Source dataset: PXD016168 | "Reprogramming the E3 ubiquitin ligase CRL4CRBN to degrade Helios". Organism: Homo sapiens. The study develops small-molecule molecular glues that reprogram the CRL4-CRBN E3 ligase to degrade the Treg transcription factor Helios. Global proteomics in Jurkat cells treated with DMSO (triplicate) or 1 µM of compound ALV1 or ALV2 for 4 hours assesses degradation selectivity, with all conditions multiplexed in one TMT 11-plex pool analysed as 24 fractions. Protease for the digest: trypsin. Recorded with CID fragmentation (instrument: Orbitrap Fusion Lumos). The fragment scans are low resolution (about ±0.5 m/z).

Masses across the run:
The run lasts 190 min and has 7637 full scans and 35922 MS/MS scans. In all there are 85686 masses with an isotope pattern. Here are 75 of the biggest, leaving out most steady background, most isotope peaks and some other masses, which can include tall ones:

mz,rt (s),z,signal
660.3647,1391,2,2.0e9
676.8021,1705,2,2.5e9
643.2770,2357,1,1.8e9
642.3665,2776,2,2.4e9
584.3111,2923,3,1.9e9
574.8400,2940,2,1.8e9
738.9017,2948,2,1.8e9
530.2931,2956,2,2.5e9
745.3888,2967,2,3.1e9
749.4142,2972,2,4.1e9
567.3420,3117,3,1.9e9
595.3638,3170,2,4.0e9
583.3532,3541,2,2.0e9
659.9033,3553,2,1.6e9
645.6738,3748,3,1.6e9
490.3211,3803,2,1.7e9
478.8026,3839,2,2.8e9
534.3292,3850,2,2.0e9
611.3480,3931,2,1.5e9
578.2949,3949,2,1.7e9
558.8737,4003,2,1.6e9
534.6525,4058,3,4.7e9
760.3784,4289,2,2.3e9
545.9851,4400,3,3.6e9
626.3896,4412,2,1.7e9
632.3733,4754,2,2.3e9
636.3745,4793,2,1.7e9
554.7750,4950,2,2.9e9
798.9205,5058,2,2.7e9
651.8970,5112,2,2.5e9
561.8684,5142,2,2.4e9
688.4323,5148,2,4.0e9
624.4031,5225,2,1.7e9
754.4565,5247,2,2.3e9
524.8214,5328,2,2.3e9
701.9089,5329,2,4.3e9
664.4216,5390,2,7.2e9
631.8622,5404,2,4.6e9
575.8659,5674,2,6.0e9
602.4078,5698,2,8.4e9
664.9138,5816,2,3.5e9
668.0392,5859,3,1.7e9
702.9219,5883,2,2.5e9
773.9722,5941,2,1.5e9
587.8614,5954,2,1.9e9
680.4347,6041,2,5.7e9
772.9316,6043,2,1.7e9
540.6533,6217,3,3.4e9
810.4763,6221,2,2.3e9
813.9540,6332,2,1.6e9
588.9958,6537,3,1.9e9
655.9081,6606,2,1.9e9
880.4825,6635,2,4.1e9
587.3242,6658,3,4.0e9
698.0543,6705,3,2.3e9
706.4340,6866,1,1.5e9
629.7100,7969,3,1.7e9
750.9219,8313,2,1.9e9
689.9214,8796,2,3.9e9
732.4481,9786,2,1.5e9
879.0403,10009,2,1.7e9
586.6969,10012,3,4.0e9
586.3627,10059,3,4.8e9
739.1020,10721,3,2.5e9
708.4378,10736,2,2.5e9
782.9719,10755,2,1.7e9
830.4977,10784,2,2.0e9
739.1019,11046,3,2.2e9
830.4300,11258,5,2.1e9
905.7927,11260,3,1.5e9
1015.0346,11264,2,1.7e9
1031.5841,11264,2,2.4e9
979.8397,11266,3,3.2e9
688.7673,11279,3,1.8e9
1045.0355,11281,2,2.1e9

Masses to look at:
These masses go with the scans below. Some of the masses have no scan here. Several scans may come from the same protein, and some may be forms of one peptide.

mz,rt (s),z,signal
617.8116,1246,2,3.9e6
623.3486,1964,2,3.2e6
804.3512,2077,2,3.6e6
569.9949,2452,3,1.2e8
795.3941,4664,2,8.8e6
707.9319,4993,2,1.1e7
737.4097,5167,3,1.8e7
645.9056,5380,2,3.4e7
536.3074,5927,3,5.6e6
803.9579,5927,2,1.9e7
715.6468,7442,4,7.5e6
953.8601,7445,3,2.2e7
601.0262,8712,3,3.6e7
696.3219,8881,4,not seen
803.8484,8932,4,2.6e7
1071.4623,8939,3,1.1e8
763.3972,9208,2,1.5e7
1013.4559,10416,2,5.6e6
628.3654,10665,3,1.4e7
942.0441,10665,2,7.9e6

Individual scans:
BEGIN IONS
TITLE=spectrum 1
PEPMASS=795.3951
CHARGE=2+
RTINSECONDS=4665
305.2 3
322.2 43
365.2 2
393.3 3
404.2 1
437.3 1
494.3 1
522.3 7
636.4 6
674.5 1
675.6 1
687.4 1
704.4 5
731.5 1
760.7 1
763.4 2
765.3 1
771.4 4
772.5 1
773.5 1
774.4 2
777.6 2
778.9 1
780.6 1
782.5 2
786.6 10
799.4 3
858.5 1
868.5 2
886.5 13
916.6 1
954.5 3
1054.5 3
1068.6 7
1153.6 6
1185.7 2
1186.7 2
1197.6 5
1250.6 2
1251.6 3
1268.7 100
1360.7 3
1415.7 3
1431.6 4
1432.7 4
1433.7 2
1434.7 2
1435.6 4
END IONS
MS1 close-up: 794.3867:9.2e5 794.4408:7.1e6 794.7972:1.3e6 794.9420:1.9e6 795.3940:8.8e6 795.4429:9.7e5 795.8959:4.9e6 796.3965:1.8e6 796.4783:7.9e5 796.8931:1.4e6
Ranked matches:
1. [TMT6plex]-YENYSPAVDFR | 0.99
Protein: Probable E3 ubiquitin-protein ligase HERC3 (HERC3, Q15034)
Interpreted peaks: b9 at 1268.7; y2 at 322.2; b5 at 886.5; parent-H2O 2+ at 786.6; y9 at 1068.6; b2 at 522.3; b8 at 1153.6; b3 at 636.4; y6 at 704.4; y10 at 1197.6; a4 at 771.4; b10 at 1415.7; b1 at 393.3; b7 at 1054.5; y8 at 954.5; y2-NH3 at 305.2; b9-NH3 at 1251.6; b4 at 799.4; b5-H2O at 868.5; b4-NH3 at 782.5; a1 at 365.2; b9-H2O at 1250.6; y7-H2O at 773.5; y3 at 437.3; a2 at 494.3

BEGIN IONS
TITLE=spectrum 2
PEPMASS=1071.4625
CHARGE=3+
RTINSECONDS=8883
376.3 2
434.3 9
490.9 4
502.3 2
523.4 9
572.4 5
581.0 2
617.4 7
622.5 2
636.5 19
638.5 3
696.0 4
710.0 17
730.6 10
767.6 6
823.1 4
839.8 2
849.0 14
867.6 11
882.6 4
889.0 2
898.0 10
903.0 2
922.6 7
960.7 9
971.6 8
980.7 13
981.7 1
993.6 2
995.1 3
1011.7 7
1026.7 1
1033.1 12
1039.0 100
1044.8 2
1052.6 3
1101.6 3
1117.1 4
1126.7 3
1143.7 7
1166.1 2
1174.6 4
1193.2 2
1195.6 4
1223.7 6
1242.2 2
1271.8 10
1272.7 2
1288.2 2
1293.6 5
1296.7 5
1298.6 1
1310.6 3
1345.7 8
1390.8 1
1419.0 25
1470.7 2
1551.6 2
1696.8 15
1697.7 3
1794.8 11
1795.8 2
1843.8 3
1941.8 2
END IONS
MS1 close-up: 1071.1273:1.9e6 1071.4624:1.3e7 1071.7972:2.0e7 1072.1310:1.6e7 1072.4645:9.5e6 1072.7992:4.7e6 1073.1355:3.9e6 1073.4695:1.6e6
Ranked matches:
1. [TMT6plex]-EEEIHIYQFPEC[Carbamidomethyl]DS[Phospho]DEDEDFK[TMT6plex] | 0.98
Protein: Septin-1 (SEPTIN1, Q8WYJ6)
Interpreted peaks: parent-H3PO4 3+ at 1039.0; b8 2+ at 636.5; b9 2+ at 710.0; y12-H3PO4 at 1696.8; y12-H3PO4 2+ at 849.0; b6 at 980.7; y12 at 1794.8; b5 at 867.6; y12 2+ at 898.0; b4 at 730.6; b8 at 1271.8; b13 2+ at 960.7; b5 2+ at 434.3; y2 at 523.4; b19 2+ at 1345.7; y13 2+ at 971.6; b3 at 617.4; b7 at 1143.7; y13-H3PO4 2+ at 922.6; y6 at 1011.7; y4 at 767.6; b17 2+ at 1223.7; y8 at 1293.6; b19-H3PO4 2+ at 1296.7; b7 2+ at 572.4; b6 2+ at 490.9; y5 at 882.6; b11 2+ at 823.1; y8-H3PO4 at 1195.6; b17-H3PO4 2+ at 1174.6; b14-H3PO4 2+ at 995.1; y7 at 1126.7; b15 2+ at 1101.6; y9-H3PO4 at 1310.6; y13-H3PO4 at 1843.8; y3 at 638.5; b15-H3PO4 2+ at 1052.6; y10-NH3 at 1551.6; b16 2+ at 1166.1; y13 at 1941.8; y12 isotope at 1795.8; y10-H3PO4 at 1470.7; b8 isotope at 1272.7; b6 isotope at 981.7

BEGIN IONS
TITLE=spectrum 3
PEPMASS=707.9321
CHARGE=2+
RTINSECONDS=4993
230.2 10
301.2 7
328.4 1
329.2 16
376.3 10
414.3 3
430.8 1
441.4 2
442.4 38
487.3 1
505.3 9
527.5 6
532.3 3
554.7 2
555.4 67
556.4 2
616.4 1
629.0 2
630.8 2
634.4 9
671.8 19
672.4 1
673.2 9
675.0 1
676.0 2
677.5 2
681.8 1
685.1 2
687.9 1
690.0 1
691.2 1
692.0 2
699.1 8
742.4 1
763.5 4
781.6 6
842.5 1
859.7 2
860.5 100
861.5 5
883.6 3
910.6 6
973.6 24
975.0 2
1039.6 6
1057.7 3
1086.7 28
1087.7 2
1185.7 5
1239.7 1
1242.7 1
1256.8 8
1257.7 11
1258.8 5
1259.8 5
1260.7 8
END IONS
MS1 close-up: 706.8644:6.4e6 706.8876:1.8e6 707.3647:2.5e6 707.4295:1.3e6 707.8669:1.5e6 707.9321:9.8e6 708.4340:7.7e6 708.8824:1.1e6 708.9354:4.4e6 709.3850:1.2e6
Ranked matches:
1. [TMT6plex]-VLLPEEEK[TMT6plex] | 0.99
Protein: Rho guanine nucleotide exchange factor 6 (ARHGEF6, Q15052) (or a close relative)
Interpreted peaks: y5 at 860.5; b3 at 555.4; b2 at 442.4; y7 at 1086.7; y6 at 973.6; b1 at 329.2; y1 at 376.3; y3 at 634.4; y2 at 505.3; parent-H2O 2+ at 699.1; a1 at 301.2; b7 at 1039.6; b6 at 910.6; b5 at 781.6; a3 at 527.5; y5 isotope at 861.5; a2 at 414.3; y7 isotope at 1087.7; b3 isotope at 556.4; y5-H2O at 842.5

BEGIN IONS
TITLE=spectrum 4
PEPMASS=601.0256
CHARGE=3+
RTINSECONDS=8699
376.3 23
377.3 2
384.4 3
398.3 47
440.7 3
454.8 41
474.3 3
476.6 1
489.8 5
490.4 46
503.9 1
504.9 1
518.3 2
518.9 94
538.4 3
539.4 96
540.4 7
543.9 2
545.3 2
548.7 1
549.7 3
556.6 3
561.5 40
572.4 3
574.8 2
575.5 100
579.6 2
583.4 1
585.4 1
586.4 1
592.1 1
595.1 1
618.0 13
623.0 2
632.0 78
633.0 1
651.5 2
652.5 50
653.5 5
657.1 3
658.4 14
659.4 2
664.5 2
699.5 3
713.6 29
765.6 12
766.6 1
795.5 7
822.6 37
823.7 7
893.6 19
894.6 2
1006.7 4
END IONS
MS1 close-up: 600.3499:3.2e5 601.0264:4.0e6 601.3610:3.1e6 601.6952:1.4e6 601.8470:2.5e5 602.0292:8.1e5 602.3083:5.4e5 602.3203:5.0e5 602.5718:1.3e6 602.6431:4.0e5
Ranked matches:
1. [TMT6plex]-EDAIHLAGLIYK[TMT6plex] | 0.99
Protein: Unconventional myosin-VIIb (MYO7B, Q6PIF6)
Interpreted peaks: b9 2+ at 575.5; y2 at 539.4; b8 2+ at 518.9; b10 2+ at 632.0; y3 at 652.5; b5 2+ at 398.3; b7 2+ at 490.4; b6 2+ at 454.8; y5 at 822.6; b11 2+ at 713.6; y1 at 376.3; y6 at 893.6; b4 at 658.4; y4 at 765.6; y2 isotope at 540.4; b5 at 795.5; y5 isotope at 823.7; y3 isotope at 653.5; y7 at 1006.7; y8 2+ at 572.4; b2 at 474.3; y10 2+ at 664.5; y6 isotope at 894.6; b4 isotope at 659.4; y1 isotope at 377.3; y4 isotope at 766.6

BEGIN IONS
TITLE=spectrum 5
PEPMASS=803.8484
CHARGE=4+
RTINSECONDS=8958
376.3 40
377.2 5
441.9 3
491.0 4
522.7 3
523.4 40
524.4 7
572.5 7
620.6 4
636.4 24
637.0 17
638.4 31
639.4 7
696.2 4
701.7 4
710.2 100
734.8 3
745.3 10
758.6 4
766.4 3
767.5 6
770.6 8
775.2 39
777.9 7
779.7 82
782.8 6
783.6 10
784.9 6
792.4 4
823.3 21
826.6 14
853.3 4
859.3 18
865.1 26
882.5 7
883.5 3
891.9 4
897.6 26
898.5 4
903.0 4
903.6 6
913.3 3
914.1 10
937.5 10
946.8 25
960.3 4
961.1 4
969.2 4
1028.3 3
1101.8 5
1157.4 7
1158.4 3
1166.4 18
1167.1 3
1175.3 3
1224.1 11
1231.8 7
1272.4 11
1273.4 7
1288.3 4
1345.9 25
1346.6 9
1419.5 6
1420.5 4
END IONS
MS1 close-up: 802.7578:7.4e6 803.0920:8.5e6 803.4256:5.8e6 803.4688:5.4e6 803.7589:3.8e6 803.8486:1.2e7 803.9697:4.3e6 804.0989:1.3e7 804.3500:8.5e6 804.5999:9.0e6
The same neutral mass as scan 2, at another charge. Recurring here: that scan's b9 2+, b11 2+, b16 2+, b19 2+, y2, y3, y4 and y5.
Ranked matches:
1. [TMT6plex]-EEEIHIYQFPEC[Carbamidomethyl]DS[Phospho]DEDEDFK[TMT6plex] | 0.95
Protein: Septin-1 (SEPTIN1, Q8WYJ6)
Interpreted peaks: b9 2+ at 710.2; parent-H3PO4 4+ at 779.7; y2 at 523.4; y1 at 376.3; y3 at 638.4; b19 2+ at 1345.9; b8 2+ at 636.4; b11 2+ at 823.3; b16 2+ at 1166.4; y3 isotope at 639.4; y5 at 882.5; y2 isotope at 524.4; b7 2+ at 572.5; y4 at 767.5; y10 2+ at 784.9; y1 isotope at 377.2; b18 2+ at 1288.3; b10 2+ at 758.6; b6 2+ at 491.0; b12 2+ at 903.0; y5 2+ at 441.9; y5 isotope at 883.5

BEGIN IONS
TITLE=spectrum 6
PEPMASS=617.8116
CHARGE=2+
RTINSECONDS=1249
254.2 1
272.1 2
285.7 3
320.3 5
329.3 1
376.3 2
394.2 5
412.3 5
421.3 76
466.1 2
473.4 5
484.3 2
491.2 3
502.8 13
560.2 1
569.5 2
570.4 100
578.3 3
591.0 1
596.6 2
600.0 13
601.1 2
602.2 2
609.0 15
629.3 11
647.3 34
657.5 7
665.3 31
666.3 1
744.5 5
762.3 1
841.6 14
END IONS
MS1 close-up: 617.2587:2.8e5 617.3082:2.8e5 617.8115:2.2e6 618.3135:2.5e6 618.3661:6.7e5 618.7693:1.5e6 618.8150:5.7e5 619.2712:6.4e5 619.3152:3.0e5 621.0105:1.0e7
Ranked matches:
1. DDYPSSPPK[TMT6plex] | 0.99
Protein: SUMO-conjugating enzyme UBC9 (UBE2I, P63279)
Interpreted peaks: y3 at 570.4; y6 2+ at 421.3; b6-H2O at 647.3; b6 at 665.3; parent-H2O 2+ at 609.0; y6 at 841.6; y7 2+ at 502.8; y4 at 657.5; b3 at 394.2; y2 at 473.4; y5 at 744.5; y4-H2O 2+ at 320.3; y6-H2O 2+ at 412.3; b5 at 578.3; b4 at 491.2; y1 at 376.3; b5-H2O at 560.2; b7 at 762.3; b6 isotope at 666.3

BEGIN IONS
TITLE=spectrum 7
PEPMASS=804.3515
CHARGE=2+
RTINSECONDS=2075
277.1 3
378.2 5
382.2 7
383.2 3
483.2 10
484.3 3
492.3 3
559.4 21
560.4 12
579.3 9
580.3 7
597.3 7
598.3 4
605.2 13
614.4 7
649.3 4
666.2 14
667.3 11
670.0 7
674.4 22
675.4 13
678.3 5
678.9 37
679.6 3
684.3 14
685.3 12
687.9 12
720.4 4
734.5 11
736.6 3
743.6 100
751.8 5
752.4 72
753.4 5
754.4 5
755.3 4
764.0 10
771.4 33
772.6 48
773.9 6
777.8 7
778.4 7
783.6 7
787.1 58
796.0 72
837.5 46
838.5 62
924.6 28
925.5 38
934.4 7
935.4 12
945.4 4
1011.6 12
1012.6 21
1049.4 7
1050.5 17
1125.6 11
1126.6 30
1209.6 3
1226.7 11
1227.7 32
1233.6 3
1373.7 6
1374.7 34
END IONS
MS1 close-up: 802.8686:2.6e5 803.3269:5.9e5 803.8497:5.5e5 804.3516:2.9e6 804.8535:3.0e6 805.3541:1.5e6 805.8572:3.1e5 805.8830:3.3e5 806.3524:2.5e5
Ranked matches:
1. [TMT6plex]-DTLDYSSNTM[Oxidation]ES | 0.99
Protein: Cysteine--tRNA ligase, cytoplasmic (CARS1, P49589)
Interpreted peaks: b5 at 837.5; y7 at 771.4; b6 at 924.6; b4 at 674.4; b3 at 559.4; y6 at 684.3; y6-H2O at 666.2; b4 isotope at 675.4; b7 at 1011.6; b8 at 1125.6; b9 at 1226.7; y4 at 483.2; y5-H2O at 579.3; y5 at 597.3; y8 at 934.4; y9 at 1049.4; y3 at 382.2; b10 at 1373.7; y7-NH3 at 754.4; b9-NH3 at 1209.6; y4 isotope at 484.3

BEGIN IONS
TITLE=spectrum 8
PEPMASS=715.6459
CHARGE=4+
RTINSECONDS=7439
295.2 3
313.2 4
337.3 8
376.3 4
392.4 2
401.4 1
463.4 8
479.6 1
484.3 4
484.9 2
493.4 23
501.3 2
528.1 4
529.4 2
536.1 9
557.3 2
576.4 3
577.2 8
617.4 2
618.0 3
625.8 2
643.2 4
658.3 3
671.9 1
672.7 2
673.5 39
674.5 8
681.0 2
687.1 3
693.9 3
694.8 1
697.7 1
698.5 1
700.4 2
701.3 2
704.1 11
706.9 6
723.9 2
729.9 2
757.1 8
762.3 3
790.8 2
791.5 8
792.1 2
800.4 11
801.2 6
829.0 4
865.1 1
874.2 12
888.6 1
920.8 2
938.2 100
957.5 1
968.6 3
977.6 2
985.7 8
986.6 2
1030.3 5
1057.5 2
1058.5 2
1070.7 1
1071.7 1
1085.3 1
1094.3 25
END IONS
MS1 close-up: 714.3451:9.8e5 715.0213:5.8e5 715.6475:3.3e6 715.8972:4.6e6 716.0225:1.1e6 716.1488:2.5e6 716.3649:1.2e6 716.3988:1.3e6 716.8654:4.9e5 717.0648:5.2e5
Ranked matches:
1. [TMT6plex]-VVSSEGGRPSVDLSFQPSQPLSK[TMT6plex] | 0.99
Protein: Tuberin (TSC2, P49815)
Interpreted peaks: b16 2+ at 938.2; y4 at 673.5; b19 2+ at 1094.3; y7 2+ at 493.4; b15 2+ at 874.2; b14 2+ at 800.4; y4 2+ at 337.3; y4 isotope at 674.5; y7 at 985.7; b13 2+ at 757.1; y2 at 463.4; b14-H2O 2+ at 791.5; b18 2+ at 1030.3; y1 at 376.3; y13-H2O 2+ at 829.0; y3 at 576.4; b17-H2O 2+ at 977.6; b12 2+ at 700.4; y7 isotope at 986.6

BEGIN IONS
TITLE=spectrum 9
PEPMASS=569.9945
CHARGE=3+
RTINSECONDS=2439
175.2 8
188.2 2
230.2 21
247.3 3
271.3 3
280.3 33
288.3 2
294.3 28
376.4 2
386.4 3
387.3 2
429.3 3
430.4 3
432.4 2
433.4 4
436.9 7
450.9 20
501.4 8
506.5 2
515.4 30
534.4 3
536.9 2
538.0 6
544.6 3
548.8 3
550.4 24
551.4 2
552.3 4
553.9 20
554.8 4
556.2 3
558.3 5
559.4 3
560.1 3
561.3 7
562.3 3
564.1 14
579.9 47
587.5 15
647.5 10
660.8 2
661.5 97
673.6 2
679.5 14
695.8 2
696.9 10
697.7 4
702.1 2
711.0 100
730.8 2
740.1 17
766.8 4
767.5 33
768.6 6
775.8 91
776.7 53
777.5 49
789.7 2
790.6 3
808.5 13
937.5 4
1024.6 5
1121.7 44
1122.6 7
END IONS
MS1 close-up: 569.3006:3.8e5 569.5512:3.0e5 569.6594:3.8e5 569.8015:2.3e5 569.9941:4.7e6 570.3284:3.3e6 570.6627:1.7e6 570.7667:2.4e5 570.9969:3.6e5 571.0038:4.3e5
Ranked matches:
1. [TMT6plex]-K[TMT6plex]PSEEEYVIR | 0.99
Protein: Rho guanine nucleotide exchange factor 6 (ARHGEF6, Q15052)
Interpreted peaks: b8 2+ at 711.0; b7 2+ at 661.5; b6 2+ at 579.9; y9 at 1121.7; b9 2+ at 767.5; b5 2+ at 515.4; b1 2+ at 294.3; y4 at 550.4; b4 2+ at 450.9; b1 at 587.5; y5 at 679.5; parent-H2O 3+ at 564.1; y6 at 808.5; y1 at 175.2; y9 isotope at 1122.6; y9 2+ at 561.3; y8 at 1024.6; y7 at 937.5; y9-H2O 2+ at 552.3; y2-NH3 at 271.3; b3 2+ at 386.4; y4 isotope at 551.4; y2 at 288.3

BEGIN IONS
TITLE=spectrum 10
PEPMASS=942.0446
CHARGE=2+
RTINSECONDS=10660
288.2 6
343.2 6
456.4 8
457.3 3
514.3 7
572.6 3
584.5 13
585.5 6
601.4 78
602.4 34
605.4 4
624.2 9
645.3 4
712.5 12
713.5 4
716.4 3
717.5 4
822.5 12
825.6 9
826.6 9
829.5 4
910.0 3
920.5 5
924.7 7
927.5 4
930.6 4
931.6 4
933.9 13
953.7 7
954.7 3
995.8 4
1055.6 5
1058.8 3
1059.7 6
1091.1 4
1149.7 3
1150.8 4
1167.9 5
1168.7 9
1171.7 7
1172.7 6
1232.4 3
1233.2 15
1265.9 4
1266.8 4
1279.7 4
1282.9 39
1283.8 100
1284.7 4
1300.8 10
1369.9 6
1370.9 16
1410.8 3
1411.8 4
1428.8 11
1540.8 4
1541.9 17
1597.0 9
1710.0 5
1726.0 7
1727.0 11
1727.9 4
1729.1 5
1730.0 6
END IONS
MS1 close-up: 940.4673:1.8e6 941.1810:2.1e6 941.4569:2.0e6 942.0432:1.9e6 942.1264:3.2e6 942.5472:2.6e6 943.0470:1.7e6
Ranked matches:
1. [TMT6plex]-LLQQLQTLDSPELR | 0.99
Protein: Tuberin (TSC2, P49815)
Interpreted peaks: y5 at 601.4; b9 at 1282.9; y5 isotope at 602.4; b3 at 584.5; parent-NH3 2+ at 933.9; b4 at 712.5; b5 at 825.6; b2 at 456.4; b6 at 953.7; y4 at 514.3; y10 at 1171.7; y2 at 288.2; b10 at 1369.9; b3 isotope at 585.5; b1 at 343.2; y10 isotope at 1172.7; b8 at 1167.9; b4 isotope at 713.5; b8-NH3 at 1150.8; b9-NH3 at 1265.9; y13 at 1540.8; y8 at 930.6; y7 at 829.5; y12-NH3 at 1410.8; y6 at 716.4; b6 isotope at 954.7; y9 at 1058.8; b8-H2O at 1149.7; b2 isotope at 457.3

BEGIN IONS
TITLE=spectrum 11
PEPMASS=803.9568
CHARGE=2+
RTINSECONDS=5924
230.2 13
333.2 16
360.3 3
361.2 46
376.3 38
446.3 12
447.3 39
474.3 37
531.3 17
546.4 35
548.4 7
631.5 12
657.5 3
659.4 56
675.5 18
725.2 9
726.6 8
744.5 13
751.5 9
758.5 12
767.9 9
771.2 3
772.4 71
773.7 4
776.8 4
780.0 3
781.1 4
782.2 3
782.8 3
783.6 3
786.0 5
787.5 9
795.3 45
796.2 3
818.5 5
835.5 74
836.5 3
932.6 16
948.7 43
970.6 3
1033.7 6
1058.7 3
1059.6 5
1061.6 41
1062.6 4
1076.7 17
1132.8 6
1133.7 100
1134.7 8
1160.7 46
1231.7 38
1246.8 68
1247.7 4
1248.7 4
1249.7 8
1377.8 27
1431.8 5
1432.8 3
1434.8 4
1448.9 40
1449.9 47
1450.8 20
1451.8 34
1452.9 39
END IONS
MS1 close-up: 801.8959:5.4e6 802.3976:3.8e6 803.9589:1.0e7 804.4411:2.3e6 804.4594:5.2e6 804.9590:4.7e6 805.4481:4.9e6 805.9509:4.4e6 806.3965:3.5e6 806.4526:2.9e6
Ranked matches:
1. [TMT6plex]-MIGQIC[Carbamidomethyl]EVAK[TMT6plex] | 0.99
Protein: Tuberin (TSC2, P49815)
Interpreted peaks: y8 at 1133.7; y5 at 835.5; b5 at 772.4; y9 at 1246.8; b4 at 659.4; b1 at 361.2; b8 at 1160.7; parent-H2O 2+ at 795.3; y6 at 948.7; b7 at 1061.6; y2 at 447.3; b9 at 1231.7; y1 at 376.3; b2 at 474.3; y3 at 546.4; y4 at 675.5; y7 at 1076.7; b3 at 531.3; b6 at 932.6; a1 at 333.2; a5 at 744.5; a2 at 446.3; a4 at 631.5; y8 isotope at 1134.7; a8 at 1132.8; a7 at 1033.7; y7-NH3 at 1059.6; y5-NH3 at 818.5; y9 isotope at 1247.7; b7 isotope at 1062.6; y7-H2O at 1058.7; y5 isotope at 836.5; y4-H2O at 657.5

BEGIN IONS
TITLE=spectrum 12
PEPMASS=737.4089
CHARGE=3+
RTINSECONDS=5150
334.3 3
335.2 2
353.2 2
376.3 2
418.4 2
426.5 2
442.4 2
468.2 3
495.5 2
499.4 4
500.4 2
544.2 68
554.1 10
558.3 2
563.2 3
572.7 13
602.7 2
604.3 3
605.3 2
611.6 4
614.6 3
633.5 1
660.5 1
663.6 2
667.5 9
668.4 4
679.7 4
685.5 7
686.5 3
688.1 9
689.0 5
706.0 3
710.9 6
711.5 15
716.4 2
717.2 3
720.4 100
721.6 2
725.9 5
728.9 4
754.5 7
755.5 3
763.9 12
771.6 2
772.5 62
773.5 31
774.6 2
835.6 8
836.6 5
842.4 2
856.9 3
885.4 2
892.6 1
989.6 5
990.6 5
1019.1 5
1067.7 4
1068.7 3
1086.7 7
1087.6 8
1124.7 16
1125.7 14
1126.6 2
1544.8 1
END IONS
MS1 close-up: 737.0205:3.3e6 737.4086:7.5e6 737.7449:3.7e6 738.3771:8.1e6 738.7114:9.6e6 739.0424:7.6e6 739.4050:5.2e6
Ranked matches:
1. [TMT6plex]-TSGPLSPPTGPPGPAPAGPAVR | 0.99
Protein: Tuberin (TSC2, P49815)
Interpreted peaks: y16 2+ at 720.4; y12 2+ at 544.2; b6 or b15 2+ at 772.5; b10 at 1124.7; b10 isotope at 1125.7; y13 2+ at 572.7; y17 2+ or b15-H2O 2+ at 763.9; y7 at 667.5; y9 at 835.6; y12 at 1086.7; b5 at 685.5; y9 isotope at 836.6; y11 at 989.6; y7 isotope at 668.4; y5 at 499.4; b11 2+ at 611.6; b9 at 1067.7; b5 isotope at 686.5; b9 isotope at 1068.7; y7 2+ at 334.3; y4 at 442.4; y5 isotope at 500.4; y10 at 892.6

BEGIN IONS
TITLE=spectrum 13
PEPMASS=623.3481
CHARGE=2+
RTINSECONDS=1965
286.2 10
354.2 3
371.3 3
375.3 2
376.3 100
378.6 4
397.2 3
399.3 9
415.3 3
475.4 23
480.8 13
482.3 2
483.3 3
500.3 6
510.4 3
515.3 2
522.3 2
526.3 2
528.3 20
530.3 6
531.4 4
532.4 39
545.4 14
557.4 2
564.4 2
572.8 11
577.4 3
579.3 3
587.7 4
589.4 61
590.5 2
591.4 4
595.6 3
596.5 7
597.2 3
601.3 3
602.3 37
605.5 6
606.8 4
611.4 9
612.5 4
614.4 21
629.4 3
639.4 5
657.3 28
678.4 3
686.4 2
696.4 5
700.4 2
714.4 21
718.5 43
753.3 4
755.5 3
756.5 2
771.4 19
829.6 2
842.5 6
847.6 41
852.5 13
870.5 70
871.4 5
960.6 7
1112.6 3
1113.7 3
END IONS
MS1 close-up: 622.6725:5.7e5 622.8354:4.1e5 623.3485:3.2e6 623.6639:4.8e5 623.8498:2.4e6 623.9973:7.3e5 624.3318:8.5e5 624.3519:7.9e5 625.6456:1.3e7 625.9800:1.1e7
Ranked matches:
1. GVEIEEGGVK[TMT6plex] | 0.99
Protein: Septin-1 (SEPTIN1, Q8WYJ6)
Interpreted peaks: y1 at 376.3; b9 at 870.5; y4 at 589.4; y5 at 718.5; y6 at 847.6; y3 at 532.4; b6 at 657.3; y2 at 475.4; parent-H2O 2+ at 614.4; b7 at 714.4; b5 at 528.3; b8 at 771.4; y8 2+ at 545.4; y7 2+ at 480.8; b9-H2O at 852.5; b3 at 286.2; b4 at 399.3; y7 at 960.6; a9 at 842.5; a5 at 500.3; b7-H2O at 696.4; b9 isotope at 871.4; b6-H2O at 639.4; b8-H2O at 753.3; b5-H2O at 510.4; a4 at 371.3; y3-NH3 at 515.3; y6-H2O at 829.6; y4 isotope at 590.5; y5-H2O at 700.4; a7 at 686.4

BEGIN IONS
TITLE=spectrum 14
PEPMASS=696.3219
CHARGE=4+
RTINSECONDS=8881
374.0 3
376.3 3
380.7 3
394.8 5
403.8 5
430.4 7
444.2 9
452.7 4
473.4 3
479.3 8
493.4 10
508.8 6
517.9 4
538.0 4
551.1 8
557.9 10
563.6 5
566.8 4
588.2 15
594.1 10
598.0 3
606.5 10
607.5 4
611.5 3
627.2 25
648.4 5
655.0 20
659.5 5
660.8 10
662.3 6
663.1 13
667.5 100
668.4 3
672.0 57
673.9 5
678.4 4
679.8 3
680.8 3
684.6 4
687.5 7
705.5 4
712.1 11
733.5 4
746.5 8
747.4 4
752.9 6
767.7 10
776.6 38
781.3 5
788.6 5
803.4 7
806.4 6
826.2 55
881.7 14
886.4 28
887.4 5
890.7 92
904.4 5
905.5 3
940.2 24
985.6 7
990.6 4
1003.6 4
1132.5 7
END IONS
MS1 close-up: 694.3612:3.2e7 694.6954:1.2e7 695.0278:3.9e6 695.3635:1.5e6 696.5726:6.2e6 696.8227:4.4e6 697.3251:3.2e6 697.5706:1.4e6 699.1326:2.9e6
Ranked matches:
1. [TMT6plex]-YS[Phospho]WGTVEVENPHHC[Carbamidomethyl]DFLNLR | 0.95
Protein: Septin-1 (SEPTIN1, Q8WYJ6)
Interpreted peaks: y14 2+ at 890.7; parent-H3PO4 4+ at 672.0; y13 2+ at 826.2; y12 2+ at 776.6; b5-H2O at 886.4; y15 3+ at 627.2; y15 2+ at 940.2; y10 2+ at 655.0; y11 2+ at 712.1; y14 3+ at 594.1; y16 3+ at 660.8; y9 2+ at 606.5; y12-H2O 2+ or y12-NH3 2+ at 767.7; b3 at 746.5; y13 3+ at 551.1; b4 at 803.4; b7 at 1132.5; y5 at 662.3; b5 at 904.4; b3-H3PO4 at 648.4; b5-H2O isotope at 887.4; b3 isotope at 747.4; b4-H3PO4 at 705.5; y16 2+ at 990.6

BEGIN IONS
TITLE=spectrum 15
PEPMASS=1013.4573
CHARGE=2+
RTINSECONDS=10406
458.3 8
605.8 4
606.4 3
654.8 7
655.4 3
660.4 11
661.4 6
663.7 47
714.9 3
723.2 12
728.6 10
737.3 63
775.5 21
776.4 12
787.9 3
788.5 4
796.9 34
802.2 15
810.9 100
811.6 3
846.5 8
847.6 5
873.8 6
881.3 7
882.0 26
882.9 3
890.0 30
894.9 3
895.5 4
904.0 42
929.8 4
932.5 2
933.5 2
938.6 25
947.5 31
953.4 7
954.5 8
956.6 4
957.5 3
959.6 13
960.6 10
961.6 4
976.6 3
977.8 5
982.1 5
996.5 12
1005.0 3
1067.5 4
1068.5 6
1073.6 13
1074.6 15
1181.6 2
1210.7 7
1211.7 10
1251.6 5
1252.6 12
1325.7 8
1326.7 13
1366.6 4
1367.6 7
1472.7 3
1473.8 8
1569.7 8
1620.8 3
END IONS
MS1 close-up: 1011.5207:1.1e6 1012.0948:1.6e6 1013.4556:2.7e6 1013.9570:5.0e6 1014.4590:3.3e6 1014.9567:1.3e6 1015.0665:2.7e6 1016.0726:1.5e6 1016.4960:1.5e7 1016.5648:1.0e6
Ranked matches:
1. [TMT6plex]-IDSDDALNHDFFWSD | 0.99
Protein: Cyclin-dependent kinase 9 (CDK9, P50750)
Interpreted peaks: b12 2+ at 810.9; b11 2+ at 737.3; b10 2+ at 663.7; b5 at 775.5; b8 at 1073.6; b7 at 959.6; b5 isotope at 776.4; b4 at 660.4; b7 isotope at 960.6; b6 at 846.5; b10 at 1325.7; b2 at 458.3; b9 at 1210.7; y7 at 953.4; b4 isotope at 661.4; y10 at 1251.6; b6 isotope at 847.6; y11 at 1366.6; y8 at 1067.5; b11 at 1472.7

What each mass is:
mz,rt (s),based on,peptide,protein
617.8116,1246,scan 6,DDYPSSPPK[TMT6plex],UBE2I
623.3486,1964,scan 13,GVEIEEGGVK[TMT6plex],SEPTIN1
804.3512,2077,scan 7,[TMT6plex]-DTLDYSSNTM[Oxidation]ES,CARS1
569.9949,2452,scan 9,[TMT6plex]-K[TMT6plex]PSEEEYVIR,ARHGEF6
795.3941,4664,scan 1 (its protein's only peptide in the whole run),[TMT6plex]-YENYSPAVDFR,HERC3 (rests on one peptide)
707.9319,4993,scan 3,[TMT6plex]-VLLPEEEK[TMT6plex],ARHGEF6 (or a close relative)
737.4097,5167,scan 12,[TMT6plex]-TSGPLSPPTGPPGPAPAGPAVR,TSC2
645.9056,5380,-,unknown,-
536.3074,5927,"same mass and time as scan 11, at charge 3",[TMT6plex]-MIGQIC[Carbamidomethyl]EVAK[TMT6plex],TSC2
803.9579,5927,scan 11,[TMT6plex]-MIGQIC[Carbamidomethyl]EVAK[TMT6plex],TSC2
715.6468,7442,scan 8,[TMT6plex]-VVSSEGGRPSVDLSFQPSQPLSK[TMT6plex],TSC2
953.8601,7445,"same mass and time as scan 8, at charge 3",[TMT6plex]-VVSSEGGRPSVDLSFQPSQPLSK[TMT6plex],TSC2
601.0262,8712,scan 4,[TMT6plex]-EDAIHLAGLIYK[TMT6plex],MYO7B
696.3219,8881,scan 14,[TMT6plex]-YS[Phospho]WGTVEVENPHHC[Carbamidomethyl]DFLNLR,SEPTIN1
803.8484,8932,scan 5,[TMT6plex]-EEEIHIYQFPEC[Carbamidomethyl]DS[Phospho]DEDEDFK[TMT6plex],SEPTIN1
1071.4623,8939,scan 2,[TMT6plex]-EEEIHIYQFPEC[Carbamidomethyl]DS[Phospho]DEDEDFK[TMT6plex],SEPTIN1
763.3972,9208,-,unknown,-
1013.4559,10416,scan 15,[TMT6plex]-IDSDDALNHDFFWSD,CDK9
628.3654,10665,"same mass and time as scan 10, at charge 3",[TMT6plex]-LLQQLQTLDSPELR,TSC2
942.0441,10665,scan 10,[TMT6plex]-LLQQLQTLDSPELR,TSC2

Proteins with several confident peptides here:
- Scans 2, 5, 13 and 14: 3 peptides of Septin-1 (SEPTIN1, Q8WYJ6). These scans cover residues 78-87, 198-218 and 252-271 of its 372 residues.
- Scans 3 and 9: 2 peptides of Rho guanine nucleotide exchange factor 6 (ARHGEF6, Q15052). These scans cover residues 638-647 and 688-695 of its 776 residues. 1 of the peptides could also come from a close relative.
- Scans 8, 10, 11 and 12: 4 peptides of Tuberin (TSC2, P49815). These scans cover residues 60-69, 368-381, 659-680 and 1362-1384 of its 1807 residues.